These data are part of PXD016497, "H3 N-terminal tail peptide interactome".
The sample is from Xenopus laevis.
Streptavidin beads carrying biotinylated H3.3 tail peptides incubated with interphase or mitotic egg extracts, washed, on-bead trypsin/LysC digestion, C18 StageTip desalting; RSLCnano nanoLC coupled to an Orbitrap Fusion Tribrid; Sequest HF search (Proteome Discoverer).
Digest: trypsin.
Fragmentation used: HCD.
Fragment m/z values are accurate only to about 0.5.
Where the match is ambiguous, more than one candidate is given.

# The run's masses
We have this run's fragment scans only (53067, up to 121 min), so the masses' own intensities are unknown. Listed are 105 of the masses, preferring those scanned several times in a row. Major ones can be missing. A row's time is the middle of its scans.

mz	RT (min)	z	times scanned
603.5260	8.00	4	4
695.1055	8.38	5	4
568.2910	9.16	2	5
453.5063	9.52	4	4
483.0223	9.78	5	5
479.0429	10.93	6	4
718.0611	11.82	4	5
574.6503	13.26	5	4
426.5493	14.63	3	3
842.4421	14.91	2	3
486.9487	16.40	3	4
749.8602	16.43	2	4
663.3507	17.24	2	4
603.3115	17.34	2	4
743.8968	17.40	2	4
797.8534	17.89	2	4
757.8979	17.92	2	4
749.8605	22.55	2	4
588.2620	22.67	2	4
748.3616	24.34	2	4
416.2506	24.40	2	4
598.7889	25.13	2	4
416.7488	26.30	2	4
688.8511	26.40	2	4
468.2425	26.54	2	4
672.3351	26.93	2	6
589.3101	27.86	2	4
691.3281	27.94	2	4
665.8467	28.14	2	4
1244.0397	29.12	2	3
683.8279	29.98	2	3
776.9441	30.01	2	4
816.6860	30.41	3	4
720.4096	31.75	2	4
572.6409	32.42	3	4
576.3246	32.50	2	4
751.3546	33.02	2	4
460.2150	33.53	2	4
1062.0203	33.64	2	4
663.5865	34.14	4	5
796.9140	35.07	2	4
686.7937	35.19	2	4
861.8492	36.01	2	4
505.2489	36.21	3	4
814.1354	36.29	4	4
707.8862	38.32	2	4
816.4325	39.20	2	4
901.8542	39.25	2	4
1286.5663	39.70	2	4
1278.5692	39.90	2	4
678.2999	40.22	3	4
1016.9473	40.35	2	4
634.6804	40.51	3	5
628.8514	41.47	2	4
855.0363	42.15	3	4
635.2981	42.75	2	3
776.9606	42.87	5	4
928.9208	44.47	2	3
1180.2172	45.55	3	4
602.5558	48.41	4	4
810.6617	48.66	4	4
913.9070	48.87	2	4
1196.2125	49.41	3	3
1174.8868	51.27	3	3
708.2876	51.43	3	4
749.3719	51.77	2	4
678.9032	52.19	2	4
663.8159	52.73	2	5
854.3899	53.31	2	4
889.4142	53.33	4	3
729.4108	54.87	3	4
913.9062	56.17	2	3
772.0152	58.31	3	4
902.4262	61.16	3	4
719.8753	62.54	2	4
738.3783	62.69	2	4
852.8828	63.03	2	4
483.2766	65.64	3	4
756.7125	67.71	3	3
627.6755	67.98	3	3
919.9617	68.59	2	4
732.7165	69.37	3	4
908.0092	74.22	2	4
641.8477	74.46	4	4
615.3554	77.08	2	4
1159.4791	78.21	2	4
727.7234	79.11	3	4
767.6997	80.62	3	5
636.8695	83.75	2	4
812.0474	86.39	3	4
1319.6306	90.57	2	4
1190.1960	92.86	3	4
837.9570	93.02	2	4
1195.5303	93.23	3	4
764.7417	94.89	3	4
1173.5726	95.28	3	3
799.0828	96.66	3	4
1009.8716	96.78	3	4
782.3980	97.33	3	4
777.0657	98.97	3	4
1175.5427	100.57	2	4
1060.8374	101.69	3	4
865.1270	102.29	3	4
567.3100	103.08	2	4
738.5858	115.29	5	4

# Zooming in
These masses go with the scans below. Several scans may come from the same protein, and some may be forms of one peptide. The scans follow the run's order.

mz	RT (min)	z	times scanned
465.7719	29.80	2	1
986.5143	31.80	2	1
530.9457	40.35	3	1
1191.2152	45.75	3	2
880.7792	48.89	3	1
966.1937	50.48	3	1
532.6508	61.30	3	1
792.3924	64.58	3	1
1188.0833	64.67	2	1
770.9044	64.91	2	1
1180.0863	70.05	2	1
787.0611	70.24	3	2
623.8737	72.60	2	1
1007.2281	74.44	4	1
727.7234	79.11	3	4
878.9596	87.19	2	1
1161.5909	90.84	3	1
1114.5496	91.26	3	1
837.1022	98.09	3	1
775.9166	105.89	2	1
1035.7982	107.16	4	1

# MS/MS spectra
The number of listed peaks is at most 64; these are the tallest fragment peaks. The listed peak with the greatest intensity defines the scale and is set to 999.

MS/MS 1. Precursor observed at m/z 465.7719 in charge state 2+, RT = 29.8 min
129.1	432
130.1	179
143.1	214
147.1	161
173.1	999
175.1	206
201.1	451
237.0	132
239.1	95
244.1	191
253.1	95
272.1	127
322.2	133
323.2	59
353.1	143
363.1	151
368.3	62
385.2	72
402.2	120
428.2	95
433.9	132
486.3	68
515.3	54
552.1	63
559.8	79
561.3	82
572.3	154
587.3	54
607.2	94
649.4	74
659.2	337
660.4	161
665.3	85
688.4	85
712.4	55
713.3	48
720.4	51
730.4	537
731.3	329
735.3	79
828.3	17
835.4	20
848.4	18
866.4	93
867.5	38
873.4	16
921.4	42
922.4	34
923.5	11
Rank 1: SLASGIINR, very high
Protein: Dihydroxyacetone phosphate acyltransferase (gnpat.S, A0A8J0VC43)
What each peak is: a2 = 173.1, y1 = 175.1, b2 = 201.1, a3 = 244.1, b3 = 272.1, y3-17 = 385.2, y3 = 402.2, y4 = 515.3, y5 = 572.3, y6 = 659.2, y6 13C = 660.4, y7-18 = 712.4, y7 = 730.4, y7 13C = 731.3

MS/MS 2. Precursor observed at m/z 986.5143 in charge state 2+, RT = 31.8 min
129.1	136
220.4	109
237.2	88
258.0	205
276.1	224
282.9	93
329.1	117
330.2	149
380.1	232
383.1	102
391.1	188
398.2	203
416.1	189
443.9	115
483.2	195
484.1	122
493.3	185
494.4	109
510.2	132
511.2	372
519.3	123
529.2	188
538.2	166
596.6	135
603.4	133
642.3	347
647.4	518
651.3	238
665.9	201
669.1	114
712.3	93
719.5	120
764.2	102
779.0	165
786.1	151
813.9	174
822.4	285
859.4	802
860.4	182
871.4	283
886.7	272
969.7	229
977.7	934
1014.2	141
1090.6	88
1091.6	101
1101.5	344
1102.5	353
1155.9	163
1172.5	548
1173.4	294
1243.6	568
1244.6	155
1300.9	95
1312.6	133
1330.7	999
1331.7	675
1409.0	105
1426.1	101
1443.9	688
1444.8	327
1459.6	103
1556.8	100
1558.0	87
Rank 1: EAQSLISAAIEPDKKDEK, very high
Protein: RRM domain-containing protein (XELAEV_18022953mg, A0A974HP86)
What each peak is: y1-18 = 129.1, y2-18 = 258.0, y2 = 276.1, b3 = 329.1, y3 = 391.1, b4-18 = 398.2, b4 = 416.1, b5-18 = 511.2, y4 = 519.3, b5 = 529.2, b6 = 642.3, y5 = 647.4, y12^2+ = 665.9, b7-17 = 712.3, y14^2+ = 779.0, y15^2+ = 822.4, y7 = 859.4, y7 13C = 860.4, b9 = 871.4, y16^2+ = 886.7, p-18^2+ = 977.7, y9 = 1101.5, y10 = 1172.5, y10 13C = 1173.4, y11 = 1243.6, y11 13C = 1244.6, y12-18 = 1312.6, y12 = 1330.7, y12 13C = 1331.7, y13 = 1443.9, y13 13C = 1444.8, y14 = 1556.8, y14 13C = 1558.0

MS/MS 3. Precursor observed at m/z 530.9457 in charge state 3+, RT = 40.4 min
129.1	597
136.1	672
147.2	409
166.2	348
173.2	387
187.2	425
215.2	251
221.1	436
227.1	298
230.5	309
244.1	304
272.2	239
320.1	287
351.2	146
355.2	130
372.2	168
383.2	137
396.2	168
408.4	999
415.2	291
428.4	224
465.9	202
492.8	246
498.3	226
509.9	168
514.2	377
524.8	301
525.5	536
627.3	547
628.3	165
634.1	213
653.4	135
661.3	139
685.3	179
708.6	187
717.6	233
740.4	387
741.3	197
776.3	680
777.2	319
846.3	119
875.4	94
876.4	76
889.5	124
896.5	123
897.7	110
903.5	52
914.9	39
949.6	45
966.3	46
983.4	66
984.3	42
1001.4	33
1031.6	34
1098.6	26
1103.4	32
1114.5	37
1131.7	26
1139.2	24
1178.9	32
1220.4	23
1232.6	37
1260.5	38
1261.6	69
Rank 1: REVFEDILEERR, very high
Protein: Dihydroxyacetone phosphate acyltransferase (gnpat.S, A0A8J0VC43)
What each peak is: a1 = 129.1, y2^2+ = 166.2, y6^2+ = 408.4, y7^2+ = 465.9, b8-18^2+ = 492.8, b4-18 = 514.2, y10^2+ = 653.4, b5 = 661.3, y5-17 = 685.3, b6 = 776.3, b6 13C = 777.2, b7 = 889.5, b9-17 = 1114.5, b9 = 1131.7, b10 = 1260.5

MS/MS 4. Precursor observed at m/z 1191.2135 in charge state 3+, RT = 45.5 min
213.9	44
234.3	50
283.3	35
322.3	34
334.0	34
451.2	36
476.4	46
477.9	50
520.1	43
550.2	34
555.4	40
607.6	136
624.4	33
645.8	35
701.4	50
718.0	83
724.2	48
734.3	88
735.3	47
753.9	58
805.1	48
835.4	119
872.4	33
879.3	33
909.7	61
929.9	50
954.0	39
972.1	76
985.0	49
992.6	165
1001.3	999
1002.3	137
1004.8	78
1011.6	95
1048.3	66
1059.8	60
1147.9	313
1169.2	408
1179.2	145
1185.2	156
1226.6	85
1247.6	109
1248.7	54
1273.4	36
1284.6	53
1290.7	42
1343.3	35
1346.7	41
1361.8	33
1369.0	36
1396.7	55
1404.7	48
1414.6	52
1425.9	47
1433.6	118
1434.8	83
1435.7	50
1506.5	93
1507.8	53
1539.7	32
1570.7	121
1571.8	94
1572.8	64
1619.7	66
Rank 1: unknown

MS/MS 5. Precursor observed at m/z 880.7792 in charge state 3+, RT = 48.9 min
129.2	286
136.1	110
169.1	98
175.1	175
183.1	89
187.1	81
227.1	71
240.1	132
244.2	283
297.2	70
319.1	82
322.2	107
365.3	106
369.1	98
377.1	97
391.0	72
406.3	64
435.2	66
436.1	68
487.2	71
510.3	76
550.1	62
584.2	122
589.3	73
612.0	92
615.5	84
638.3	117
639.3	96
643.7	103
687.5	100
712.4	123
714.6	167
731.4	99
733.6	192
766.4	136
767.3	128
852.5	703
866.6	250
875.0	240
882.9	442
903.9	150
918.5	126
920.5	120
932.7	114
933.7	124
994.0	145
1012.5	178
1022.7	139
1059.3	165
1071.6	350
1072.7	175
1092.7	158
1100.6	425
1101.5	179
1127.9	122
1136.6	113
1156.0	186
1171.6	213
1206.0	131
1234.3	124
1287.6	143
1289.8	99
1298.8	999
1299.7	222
Rank 1: no confident match

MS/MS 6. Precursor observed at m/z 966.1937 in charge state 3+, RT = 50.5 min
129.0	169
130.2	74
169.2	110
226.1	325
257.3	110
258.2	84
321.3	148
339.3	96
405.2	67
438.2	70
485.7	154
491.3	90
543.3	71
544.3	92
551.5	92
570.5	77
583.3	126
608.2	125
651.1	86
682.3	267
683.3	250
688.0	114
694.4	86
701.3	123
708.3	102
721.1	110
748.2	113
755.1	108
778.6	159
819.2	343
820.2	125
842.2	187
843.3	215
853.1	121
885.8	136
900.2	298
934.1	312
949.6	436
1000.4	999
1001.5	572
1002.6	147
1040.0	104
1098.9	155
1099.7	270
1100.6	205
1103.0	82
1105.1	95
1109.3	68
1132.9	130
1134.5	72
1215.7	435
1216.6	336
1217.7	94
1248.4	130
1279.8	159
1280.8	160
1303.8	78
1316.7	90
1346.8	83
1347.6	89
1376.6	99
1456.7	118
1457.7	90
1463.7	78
Rank 1: KPLPDHVSIVEPKDEIVPTTPISEQK, very high
Protein: Small ribosomal subunit protein uS3A (rps3-a, P02350) (or a close relative)
What each peak is: y1-18 = 129.0, b2 = 226.1, b3-18 = 321.3, b3 = 339.3, b8^2+ = 438.2, y4 = 491.3, b5 = 551.5, y6 = 701.3, b13^2+ = 721.1, b14^2+ = 778.6, b15^2+ = 843.3, y9 = 1000.4, y9 13C = 1001.5, b20^2+ = 1098.9, y10 = 1099.7, y10 13C = 1100.6, y20^2+ = 1105.1, b11 = 1215.7, b11 13C = 1216.6, y23^2+ = 1279.8, y13 = 1456.7, y13 13C = 1457.7

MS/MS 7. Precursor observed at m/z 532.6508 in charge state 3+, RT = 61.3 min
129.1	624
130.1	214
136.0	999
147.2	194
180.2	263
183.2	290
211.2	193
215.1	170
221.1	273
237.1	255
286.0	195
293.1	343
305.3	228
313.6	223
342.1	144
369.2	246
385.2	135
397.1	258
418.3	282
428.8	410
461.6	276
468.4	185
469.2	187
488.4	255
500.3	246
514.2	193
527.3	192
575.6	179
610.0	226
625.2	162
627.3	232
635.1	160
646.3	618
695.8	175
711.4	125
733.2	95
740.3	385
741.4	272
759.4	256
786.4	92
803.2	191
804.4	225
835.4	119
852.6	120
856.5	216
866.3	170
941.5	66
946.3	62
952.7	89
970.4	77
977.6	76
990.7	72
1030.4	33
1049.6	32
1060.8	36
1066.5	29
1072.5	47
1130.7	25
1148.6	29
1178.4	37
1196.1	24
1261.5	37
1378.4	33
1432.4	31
Rank 1: IKDGLVNPLVELSAK, very high
Protein: Zinc finger SWIM domain-containing protein 8 isoform X1 (zswim8.L, A0A1L8FK13)
What each peak is: y1-18 = 129.1, y1 = 147.2, y3 = 305.3, b6^2+ = 313.6, b4-17 = 397.1, y4 = 418.3, y8^2+ = 428.8, b5 = 527.3, y6 = 646.3, b7 = 740.3, y7 = 759.4, y8 = 856.5, y9 = 970.4, b10 = 1049.6, b11 = 1178.4

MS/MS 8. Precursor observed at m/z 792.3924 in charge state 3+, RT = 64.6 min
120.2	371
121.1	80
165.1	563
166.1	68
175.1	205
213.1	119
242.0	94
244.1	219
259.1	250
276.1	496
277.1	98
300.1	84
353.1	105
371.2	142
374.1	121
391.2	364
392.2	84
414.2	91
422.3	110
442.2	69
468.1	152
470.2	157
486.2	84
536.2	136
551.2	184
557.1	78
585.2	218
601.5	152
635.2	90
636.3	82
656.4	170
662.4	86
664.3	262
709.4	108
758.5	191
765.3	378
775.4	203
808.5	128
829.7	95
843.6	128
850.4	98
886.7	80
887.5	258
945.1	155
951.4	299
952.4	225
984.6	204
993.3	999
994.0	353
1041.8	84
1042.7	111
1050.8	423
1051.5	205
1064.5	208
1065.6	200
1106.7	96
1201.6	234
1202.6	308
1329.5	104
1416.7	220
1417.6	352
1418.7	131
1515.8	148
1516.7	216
Rank 1: FQDPDSAVVSQHLTNTVFVDR, very high
Protein: a variant or close relative of RRM domain-containing protein (XELAEV_18022953mg, A0A974HP86)
What each peak is: imm(F) = 120.2, y1 = 175.1, b2-17 = 259.1, b2 = 276.1, y3-18 = 371.2, b3-17 = 374.1, b3 = 391.2, b3 13C = 392.2, b4-18 = 470.2, y4 = 536.2, y15-17^3+ = 557.1, b5-18 = 585.2, y10^2+ = 601.5, b12^2+ or y11-18^2+ = 656.4, y13^2+ = 758.5, y15^2+ = 843.6, y7 = 850.4, y8 = 951.4, y8 13C = 952.4, y18^2+ = 993.3, b18^2+ = 994.0, y19^2+ = 1050.8, y9 = 1064.5, y10 = 1201.6, y11 = 1329.5, y12 = 1416.7, y13 = 1515.8

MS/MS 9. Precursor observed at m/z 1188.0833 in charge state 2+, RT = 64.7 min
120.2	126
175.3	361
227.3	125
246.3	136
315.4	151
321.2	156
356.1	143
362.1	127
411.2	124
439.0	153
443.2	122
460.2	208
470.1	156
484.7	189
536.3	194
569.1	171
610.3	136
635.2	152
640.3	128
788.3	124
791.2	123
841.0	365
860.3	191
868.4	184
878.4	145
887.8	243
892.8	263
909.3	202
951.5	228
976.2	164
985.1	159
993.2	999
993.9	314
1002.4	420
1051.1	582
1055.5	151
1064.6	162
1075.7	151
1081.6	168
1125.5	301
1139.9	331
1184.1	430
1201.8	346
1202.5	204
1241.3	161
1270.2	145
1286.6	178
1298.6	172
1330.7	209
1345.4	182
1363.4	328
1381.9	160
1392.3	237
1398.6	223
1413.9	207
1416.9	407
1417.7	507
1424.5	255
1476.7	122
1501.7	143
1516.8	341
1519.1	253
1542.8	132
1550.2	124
Same neutral mass as scan 8, at another charge and at about the same time. The peaks in common include that scan's y1, y4, y8, y9, y10, y12 and y18^2+.
Rank 1: FQDPDSAVVSQHLTNTVFVDR, very high
Protein: a variant or close relative of RRM domain-containing protein (XELAEV_18022953mg, A0A974HP86)
What each peak is: y1 = 175.3, a4 = 460.2, b4-18 = 470.1, y4 = 536.3, b8 = 860.3, y8 = 951.5, y18^2+ = 993.2, y9 = 1064.6, y10 = 1201.8, y12 = 1416.9

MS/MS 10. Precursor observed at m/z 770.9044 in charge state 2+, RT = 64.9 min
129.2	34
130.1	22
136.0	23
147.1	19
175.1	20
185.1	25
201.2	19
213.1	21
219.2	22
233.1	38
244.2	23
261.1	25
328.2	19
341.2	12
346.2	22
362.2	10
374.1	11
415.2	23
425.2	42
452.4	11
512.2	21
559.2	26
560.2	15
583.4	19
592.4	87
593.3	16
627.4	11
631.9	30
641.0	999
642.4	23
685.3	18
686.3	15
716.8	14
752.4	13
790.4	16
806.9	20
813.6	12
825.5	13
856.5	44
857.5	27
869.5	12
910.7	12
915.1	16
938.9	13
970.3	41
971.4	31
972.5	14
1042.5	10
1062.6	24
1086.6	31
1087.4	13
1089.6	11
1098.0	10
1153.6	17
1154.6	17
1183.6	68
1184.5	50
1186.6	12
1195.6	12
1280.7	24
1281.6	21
Rank 1: LFPPDDSPLPVTSR, very high
Protein: RRM domain-containing protein (XELAEV_18022953mg, A0A974HP86)
What each peak is: y1 = 175.1, a2 = 233.1, b2 = 261.1, y3-17 = 346.2, y5 = 559.2, y11^2+ = 592.4, y12-18^2+ = 631.9, y12^2+ = 641.0, y8 = 856.5, y8 13C = 857.5, y10 = 1086.6, y10 13C = 1087.4, y11 = 1183.6, y11 13C = 1184.5, y12 = 1280.7, y12 13C = 1281.6

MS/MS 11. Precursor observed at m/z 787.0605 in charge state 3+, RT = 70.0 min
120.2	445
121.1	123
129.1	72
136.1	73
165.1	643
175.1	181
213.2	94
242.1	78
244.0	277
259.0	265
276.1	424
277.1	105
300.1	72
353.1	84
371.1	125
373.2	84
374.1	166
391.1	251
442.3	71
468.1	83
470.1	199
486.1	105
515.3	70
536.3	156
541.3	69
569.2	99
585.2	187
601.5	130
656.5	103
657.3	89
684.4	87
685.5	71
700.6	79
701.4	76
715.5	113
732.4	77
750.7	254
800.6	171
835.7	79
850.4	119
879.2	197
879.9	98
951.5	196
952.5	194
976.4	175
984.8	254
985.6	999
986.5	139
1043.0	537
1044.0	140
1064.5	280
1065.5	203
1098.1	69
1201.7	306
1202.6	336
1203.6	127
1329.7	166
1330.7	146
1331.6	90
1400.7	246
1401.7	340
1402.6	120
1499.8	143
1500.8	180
Rank 1: FQDPDSAVVAQHLTNTVFVDR, very high
Protein: RRM domain-containing protein (XELAEV_18022953mg, A0A974HP86)
What each peak is: imm(F) = 120.2, y1 = 175.1, b2-17 = 259.0, b2 = 276.1, y3-18 = 371.1, b3-18 = 373.2, b3-17 = 374.1, b3 = 391.1, b4-18 = 470.1, y4 = 536.3, b5-18 = 585.2, y10^2+ = 601.5, y11-18^2+ = 656.5, y12^2+ = 701.4, y13^2+ = 750.7, y15^2+ = 835.7, y7 = 850.4, y16^2+ = 879.2, y8 = 951.5, y18^2+ = 984.8, y9 = 1064.5, y9 13C = 1065.5, y10 = 1201.7, y11 = 1329.7, y11 13C = 1330.7, y12 = 1400.7, y13 = 1499.8

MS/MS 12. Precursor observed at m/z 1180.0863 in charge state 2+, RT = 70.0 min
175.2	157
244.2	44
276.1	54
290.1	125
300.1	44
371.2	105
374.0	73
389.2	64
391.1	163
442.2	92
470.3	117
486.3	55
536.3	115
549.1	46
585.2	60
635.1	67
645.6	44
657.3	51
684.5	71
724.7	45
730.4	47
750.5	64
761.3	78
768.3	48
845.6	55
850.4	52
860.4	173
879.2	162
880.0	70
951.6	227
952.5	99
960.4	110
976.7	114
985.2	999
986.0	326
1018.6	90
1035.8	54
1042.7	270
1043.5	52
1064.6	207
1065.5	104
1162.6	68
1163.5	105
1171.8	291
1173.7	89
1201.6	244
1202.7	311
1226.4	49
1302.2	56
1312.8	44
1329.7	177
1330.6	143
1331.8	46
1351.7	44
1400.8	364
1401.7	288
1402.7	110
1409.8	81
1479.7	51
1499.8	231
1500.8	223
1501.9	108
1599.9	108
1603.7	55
Same neutral mass as scan 11, in a different charge state and at about the same time. The peaks in common include that scan's y9, y10, y11, y12, y13, y13^2+, y16^2+ and y18^2+.
Rank 1: FQDPDSAVVAQHLTNTVFVDR, very high
Protein: RRM domain-containing protein (XELAEV_18022953mg, A0A974HP86)
What each peak is: y1 = 175.2, b2 = 276.1, y2 = 290.1, y3-18 = 371.2, y3 = 389.2, b3 = 391.1, b4-18 = 470.3, y4 = 536.3, b5-18 = 585.2, y13^2+ = 750.5, b7 = 761.3, y7 = 850.4, b8 = 860.4, y16^2+ = 879.2, y8 = 951.6, y8 13C = 952.5, y18^2+ = 985.2, b18^2+ = 986.0, y19^2+ = 1042.7, y9 = 1064.6, y9 13C = 1065.5, y10 = 1201.6, y11-17 = 1312.8, y11 = 1329.7, y11 13C = 1330.6, y12 = 1400.8, y12 13C = 1401.7, y13 = 1499.8, y13 13C = 1500.8

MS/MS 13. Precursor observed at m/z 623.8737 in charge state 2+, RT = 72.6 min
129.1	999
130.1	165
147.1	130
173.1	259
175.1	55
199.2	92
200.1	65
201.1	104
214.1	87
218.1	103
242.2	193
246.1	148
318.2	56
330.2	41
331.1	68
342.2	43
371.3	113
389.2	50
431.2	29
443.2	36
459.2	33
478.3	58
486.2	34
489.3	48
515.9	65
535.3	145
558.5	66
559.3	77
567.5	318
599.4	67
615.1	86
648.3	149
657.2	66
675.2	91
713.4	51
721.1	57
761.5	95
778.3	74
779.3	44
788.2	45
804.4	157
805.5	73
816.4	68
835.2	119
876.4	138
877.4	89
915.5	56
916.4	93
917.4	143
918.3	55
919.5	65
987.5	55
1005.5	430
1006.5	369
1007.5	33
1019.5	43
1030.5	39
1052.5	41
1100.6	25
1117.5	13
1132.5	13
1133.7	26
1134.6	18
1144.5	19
Rank 1: IQEDLKFLLK, very low; alternatively LQEYARLLLK, very low; alternatively QIEDLKFLLK, very low
What each peak is, taking the likeliest candidate: y1-18 = 129.1, y1 = 147.1, a2 = 214.1, b2 or y2-18 = 242.2, b3 = 371.3, b4 = 486.2, y9^2+ = 567.5, b5 = 599.4, p-18^2+ = 615.1, y5 = 648.3, y6 = 761.5, y7 = 876.4, y7 13C = 877.4, b8 = 987.5, y8 = 1005.5, b9 = 1100.6, y9 = 1133.7, y9 13C = 1134.6

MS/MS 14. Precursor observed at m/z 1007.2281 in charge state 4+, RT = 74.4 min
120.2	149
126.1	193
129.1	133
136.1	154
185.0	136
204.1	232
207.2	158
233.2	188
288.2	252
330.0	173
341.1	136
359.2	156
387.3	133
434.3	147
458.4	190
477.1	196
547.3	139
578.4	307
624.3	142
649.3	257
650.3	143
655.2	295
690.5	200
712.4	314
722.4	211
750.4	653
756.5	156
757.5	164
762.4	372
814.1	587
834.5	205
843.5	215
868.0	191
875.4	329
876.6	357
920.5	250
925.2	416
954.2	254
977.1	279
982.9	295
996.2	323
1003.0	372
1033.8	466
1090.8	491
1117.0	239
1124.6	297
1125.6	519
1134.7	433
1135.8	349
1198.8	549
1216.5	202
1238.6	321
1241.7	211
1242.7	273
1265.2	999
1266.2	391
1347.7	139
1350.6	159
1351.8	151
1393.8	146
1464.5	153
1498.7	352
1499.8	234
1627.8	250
Rank 1: SNTTSKPSHSVDAHTAEVNCLSFNPYSEFILATGSADK, high
Protein: Histone-binding protein RBBP7 (rbbp7, Q8AVH1)
What each peak is: imm(F) = 120.2, y1-18 = 129.1, imm(Y) = 136.1, b2-17 = 185.0, y5 = 477.1, y6 = 578.4, y7 = 649.3, y7 13C = 650.3, b22^3+ = 756.5, y8 = 762.4, b24^3+ = 843.5, y9 = 875.4, b18^2+ = 925.2, b19^2+ = 982.9, p-18^4+ = 1003.0, b20^2+ = 1033.8, b21^2+ = 1090.8, b23-18^2+ = 1198.8, y12 = 1238.6, b12 = 1241.7, y14 = 1498.7, y14 13C = 1499.8

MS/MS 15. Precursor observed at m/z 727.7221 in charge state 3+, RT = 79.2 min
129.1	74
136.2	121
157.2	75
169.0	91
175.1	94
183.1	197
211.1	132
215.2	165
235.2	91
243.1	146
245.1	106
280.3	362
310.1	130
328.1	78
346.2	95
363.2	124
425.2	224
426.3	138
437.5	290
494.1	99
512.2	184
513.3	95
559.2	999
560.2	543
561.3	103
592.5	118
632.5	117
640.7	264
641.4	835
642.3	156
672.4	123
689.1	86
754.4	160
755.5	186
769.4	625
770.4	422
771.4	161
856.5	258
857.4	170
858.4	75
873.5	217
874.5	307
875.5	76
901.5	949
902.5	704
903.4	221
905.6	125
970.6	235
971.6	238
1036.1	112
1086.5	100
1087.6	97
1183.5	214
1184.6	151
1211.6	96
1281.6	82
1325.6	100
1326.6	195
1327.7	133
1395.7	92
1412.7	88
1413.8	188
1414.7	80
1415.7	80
Against scan 10, the neutral mass is about 640.35 Da heavier. The peaks in common include scan 10's y1, y5, y8, y10, y11, y11^2+ and y12^2+. Moved by the same mass: that scan's b2 to 901.5 (b7 here).
Rank 1: IEELRLFPPDDSPLPVTSR, very high
Protein: RRM domain-containing protein (XELAEV_18022953mg, A0A974HP86)
What each peak is: y1-18 = 157.2, y1 = 175.1, a2 = 215.2, b2 = 243.1, y2-17 = 245.1, y5^2+ = 280.3, y3-17 = 346.2, y3 = 363.2, y5 = 559.2, y11^2+ = 592.5, y12^2+ = 640.7, b5 = 641.4, b5 13C = 642.3, y6 = 672.4, b6 = 754.4, b13^2+ = 755.5, y7 = 769.4, y8 = 856.5, y8 13C = 857.4, a7 = 873.5, b7 = 901.5, b7 13C = 902.5, y16^2+ = 905.6, y9 = 971.6, y10 = 1086.5, y11 = 1183.5, y11 13C = 1184.6, b11 = 1325.6, b12-17 = 1395.7, b12 = 1412.7

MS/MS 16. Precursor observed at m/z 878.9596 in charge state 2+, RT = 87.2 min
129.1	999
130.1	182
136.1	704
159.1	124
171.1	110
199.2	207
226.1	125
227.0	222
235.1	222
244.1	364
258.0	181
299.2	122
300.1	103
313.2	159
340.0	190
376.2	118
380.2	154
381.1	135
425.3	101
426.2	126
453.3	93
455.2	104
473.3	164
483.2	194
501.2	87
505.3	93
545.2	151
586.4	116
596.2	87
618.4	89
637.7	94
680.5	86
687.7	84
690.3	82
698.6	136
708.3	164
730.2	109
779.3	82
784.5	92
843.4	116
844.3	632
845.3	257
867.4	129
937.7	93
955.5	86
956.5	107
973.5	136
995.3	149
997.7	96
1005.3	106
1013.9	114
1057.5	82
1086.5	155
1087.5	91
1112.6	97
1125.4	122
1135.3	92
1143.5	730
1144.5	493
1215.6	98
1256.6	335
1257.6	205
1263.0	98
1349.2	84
Rank 1: GLGSWLGLEPELETQK, very high
Protein: Synapse-associated protein 1 (syap1.L, Q6IR97)
What each peak is: y1-18 = 129.1, imm(W) = 159.1, b2 = 171.1, y3 = 376.2, a5 = 473.3, b5-18 = 483.2, b5 = 501.2, y4 = 505.3, a6 = 586.4, y5 = 618.4, y7 = 844.3, y7 13C = 845.3, y8-18 = 955.5, y8 = 973.5, y9 = 1086.5, y9 13C = 1087.5, y10 = 1143.5, y10 13C = 1144.5, y11 = 1256.6, y11 13C = 1257.6

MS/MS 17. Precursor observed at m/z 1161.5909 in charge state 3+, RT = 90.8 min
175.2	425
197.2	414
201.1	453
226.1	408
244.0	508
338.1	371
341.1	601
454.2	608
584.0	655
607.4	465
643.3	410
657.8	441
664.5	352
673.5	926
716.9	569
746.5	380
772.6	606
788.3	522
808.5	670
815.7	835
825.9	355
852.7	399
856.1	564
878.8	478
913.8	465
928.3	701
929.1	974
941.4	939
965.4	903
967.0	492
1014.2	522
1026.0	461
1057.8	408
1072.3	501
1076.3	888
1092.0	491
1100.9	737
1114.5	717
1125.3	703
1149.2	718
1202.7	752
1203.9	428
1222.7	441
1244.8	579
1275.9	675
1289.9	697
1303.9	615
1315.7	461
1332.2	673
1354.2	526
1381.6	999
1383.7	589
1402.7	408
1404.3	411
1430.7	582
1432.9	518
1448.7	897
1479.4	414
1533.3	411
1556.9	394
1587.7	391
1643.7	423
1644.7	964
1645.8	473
Rank 1: unknown

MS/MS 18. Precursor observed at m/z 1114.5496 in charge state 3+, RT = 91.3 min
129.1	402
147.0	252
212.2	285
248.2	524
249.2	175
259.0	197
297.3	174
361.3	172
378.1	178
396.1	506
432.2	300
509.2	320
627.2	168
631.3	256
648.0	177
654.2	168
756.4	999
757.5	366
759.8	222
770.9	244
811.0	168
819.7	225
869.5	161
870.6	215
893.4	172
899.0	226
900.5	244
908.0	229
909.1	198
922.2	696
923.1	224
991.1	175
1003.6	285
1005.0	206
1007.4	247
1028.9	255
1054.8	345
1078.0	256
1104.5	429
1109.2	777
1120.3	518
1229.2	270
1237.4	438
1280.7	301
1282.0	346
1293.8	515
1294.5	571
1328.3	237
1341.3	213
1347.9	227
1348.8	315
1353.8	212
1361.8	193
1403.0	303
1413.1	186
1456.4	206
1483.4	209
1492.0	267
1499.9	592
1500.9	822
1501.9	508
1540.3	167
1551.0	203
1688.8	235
Rank 1: SGNFNKDEDSETFSFHPSVISFLPGGLAITK, high
Protein: Uncharacterized protein (XELAEV_18044446mg, A0A974H3D2)
What each peak is: y1-18 = 129.1, y1 = 147.0, y2 = 248.2, b3 = 259.0, y3 = 361.3, a4 = 378.1, y4 = 432.2, b6-17 = 631.3, y8 = 756.4, y8 13C = 757.5, y9 = 869.5, y25^3+ = 899.0, b16^2+ = 922.2, b18-18^2+ = 1005.0, b9 = 1007.4, y28^3+ = 1028.9, b20^2+ = 1120.3, b22^2+ = 1237.4, b23^2+ = 1293.8, y25^2+ = 1347.9, b25-18^2+ = 1361.8, y14 = 1403.0, y15 = 1499.9

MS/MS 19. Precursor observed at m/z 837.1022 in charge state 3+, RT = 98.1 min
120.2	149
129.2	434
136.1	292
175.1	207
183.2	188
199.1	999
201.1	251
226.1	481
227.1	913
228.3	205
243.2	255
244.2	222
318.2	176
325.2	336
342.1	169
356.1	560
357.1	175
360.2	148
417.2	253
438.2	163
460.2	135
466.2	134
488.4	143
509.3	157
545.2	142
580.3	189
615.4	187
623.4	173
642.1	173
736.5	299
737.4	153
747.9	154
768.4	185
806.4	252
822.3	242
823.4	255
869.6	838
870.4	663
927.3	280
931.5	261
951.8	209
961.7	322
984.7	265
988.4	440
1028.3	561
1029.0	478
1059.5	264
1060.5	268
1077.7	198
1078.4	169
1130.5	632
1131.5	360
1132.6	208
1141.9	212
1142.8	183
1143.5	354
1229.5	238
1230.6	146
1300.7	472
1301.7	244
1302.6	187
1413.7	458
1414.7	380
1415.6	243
Rank 1: LLEVSDDPQVLAVAAHDIGEYVR, very high
Protein: V-type proton ATPase subunit H (atp6v1h.L, Q5BIX5)
What each peak is: imm(Y) = 136.1, y1 = 175.1, a2 = 199.1, b2 = 227.1, b3 = 356.1, b3 13C = 357.1, y16^3+ = 580.3, y11^2+ = 615.4, y5 = 623.4, y6 = 736.5, y6 13C = 737.4, y14-18^2+ = 747.9, y16^2+ = 869.6, y17^2+ = 927.3, y18^2+ = 984.7, y8 = 988.4, y19^2+ = 1028.3, y9 = 1059.5, y20^2+ = 1077.7, y10 = 1130.5, y10 13C = 1131.5, y21^2+ = 1141.9, y11 = 1229.5, y11 13C = 1230.6, y12 = 1300.7, y12 13C = 1301.7, y13 = 1413.7, y13 13C = 1414.7

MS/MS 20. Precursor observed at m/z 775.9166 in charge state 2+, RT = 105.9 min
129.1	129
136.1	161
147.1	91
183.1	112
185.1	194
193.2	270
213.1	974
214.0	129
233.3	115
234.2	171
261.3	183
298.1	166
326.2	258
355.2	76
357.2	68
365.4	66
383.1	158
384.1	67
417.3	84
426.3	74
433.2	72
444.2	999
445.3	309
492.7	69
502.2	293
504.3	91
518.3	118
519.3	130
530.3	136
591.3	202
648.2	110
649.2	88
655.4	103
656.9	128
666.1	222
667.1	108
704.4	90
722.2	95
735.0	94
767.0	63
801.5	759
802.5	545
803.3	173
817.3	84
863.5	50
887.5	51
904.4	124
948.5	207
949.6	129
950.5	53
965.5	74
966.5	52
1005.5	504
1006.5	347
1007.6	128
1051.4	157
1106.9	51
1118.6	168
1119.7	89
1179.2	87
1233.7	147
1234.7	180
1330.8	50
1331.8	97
Rank 1: GYPDIGFPLFPLSK, very high
Protein: (E3-independent) E2 ubiquitin-conjugating enzyme (LOC108701130, A0A8J1LUY0)
What each peak is: y1-18 = 129.1, imm(Y) = 136.1, y1 = 147.1, a2 = 193.2, y2 = 234.2, y4-18 = 426.3, b4 = 433.2, y4 = 444.2, y4 13C = 445.3, a5 = 518.3, y5 = 591.3, y12-18^2+ = 656.9, y12^2+ = 666.1, y6 = 704.4, p-18^2+ = 767.0, y7 = 801.5, y8 = 948.5, y8 13C = 949.6, y9 = 1005.5, y9 13C = 1006.5, y10 = 1118.6, y10 13C = 1119.7, y11 = 1233.7, y12 = 1330.8

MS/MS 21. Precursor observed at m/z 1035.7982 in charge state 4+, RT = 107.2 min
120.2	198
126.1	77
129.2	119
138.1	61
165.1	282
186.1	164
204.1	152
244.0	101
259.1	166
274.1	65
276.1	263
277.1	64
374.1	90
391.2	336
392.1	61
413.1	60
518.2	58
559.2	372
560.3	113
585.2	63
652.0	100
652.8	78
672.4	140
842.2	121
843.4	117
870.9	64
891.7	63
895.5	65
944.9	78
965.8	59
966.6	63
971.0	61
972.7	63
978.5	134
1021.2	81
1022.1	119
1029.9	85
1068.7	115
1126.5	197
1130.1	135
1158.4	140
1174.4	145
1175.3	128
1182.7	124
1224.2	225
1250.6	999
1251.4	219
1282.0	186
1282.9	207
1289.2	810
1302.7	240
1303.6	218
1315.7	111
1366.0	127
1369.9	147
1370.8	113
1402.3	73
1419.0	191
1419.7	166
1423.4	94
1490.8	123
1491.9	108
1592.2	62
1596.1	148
Rank 1: FQDPDSAVVAQHLTNTVFVDRALIVVPYAEGIIPDEAK isolated at M+2, moderate; alternatively FQDPDSAVVAQHLTN(deam)TVFVDRALIVVPYAEGIIPDEAK isolated at M+1, very low
Protein: RRM domain-containing protein (XELAEV_18022953mg, A0A974HP86)
What each peak is, taking the likeliest candidate: y1-18 = 129.2, b2-17 = 259.1, b2 = 276.1, b3-17 = 374.1, b3 = 391.2, b3 13C = 392.1, y5 = 559.2, y5 13C = 560.3, b5-18 = 585.2, y12^2+ = 652.0, y6 = 672.4, b27^3+ = 978.5, y21^2+ or b11 = 1158.4, y12 = 1302.7, y12 13C = 1303.6, y24^2+ = 1315.7, y25^2+ = 1366.0, b26^2+ = 1419.0, y27^2+ = 1490.8

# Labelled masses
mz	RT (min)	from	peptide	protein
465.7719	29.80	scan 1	SLASGIINR	gnpat.S
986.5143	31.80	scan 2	EAQSLISAAIEPDKKDEK	RRM domain-containing protein (A0A974HP86)
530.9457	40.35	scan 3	REVFEDILEERR	gnpat.S
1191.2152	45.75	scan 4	not assigned	-
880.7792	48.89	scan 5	not assigned	-
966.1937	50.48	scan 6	KPLPDHVSIVEPKDEIVPTTPISEQK	rps3-a (or a close relative)
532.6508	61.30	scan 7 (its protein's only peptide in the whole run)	IKDGLVNPLVELSAK	zswim8.L (rests on one peptide)
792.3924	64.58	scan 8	FQDPDSAVVSQHLTNTVFVDR	a variant or close relative of RRM domain-containing protein (A0A974HP86)
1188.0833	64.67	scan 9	FQDPDSAVVSQHLTNTVFVDR	a variant or close relative of RRM domain-containing protein (A0A974HP86)
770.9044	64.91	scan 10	LFPPDDSPLPVTSR	RRM domain-containing protein (A0A974HP86)
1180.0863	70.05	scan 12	FQDPDSAVVAQHLTNTVFVDR	RRM domain-containing protein (A0A974HP86)
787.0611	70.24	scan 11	FQDPDSAVVAQHLTNTVFVDR	RRM domain-containing protein (A0A974HP86)
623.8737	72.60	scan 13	IQEDLKFLLK (only a guess)	-
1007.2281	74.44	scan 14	SNTTSKPSHSVDAHTAEVNCLSFNPYSEFILATGSADK	rbbp7
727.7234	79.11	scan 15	IEELRLFPPDDSPLPVTSR	RRM domain-containing protein (A0A974HP86)
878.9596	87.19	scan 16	GLGSWLGLEPELETQK	syap1.L
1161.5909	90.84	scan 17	not assigned	-
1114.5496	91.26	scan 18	SGNFNKDEDSETFSFHPSVISFLPGGLAITK	Uncharacterized protein (A0A974H3D2)
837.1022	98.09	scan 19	LLEVSDDPQVLAVAAHDIGEYVR	atp6v1h.L
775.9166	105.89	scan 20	GYPDIGFPLFPLSK	(E3-independent) E2 ubiquitin-conjugating enzyme (A0A8J1LUY0)
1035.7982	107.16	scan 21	FQDPDSAVVAQHLTNTVFVDRALIVVPYAEGIIPDEAK isolated at M+2 (uncertain)	RRM domain-containing protein (A0A974HP86)

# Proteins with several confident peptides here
- Scans 1 and 3: 2 peptides of Dihydroxyacetone phosphate acyltransferase (gnpat.S, A0A8J0VC43). These scans cover residues 19-30 and 323-331 of its 668 residues.
- Scans 2, 8, 9, 10, 11, 12, 15 and 21: 6 peptides of RRM domain-containing protein (XELAEV_18022953mg, A0A974HP86) or of its close relatives.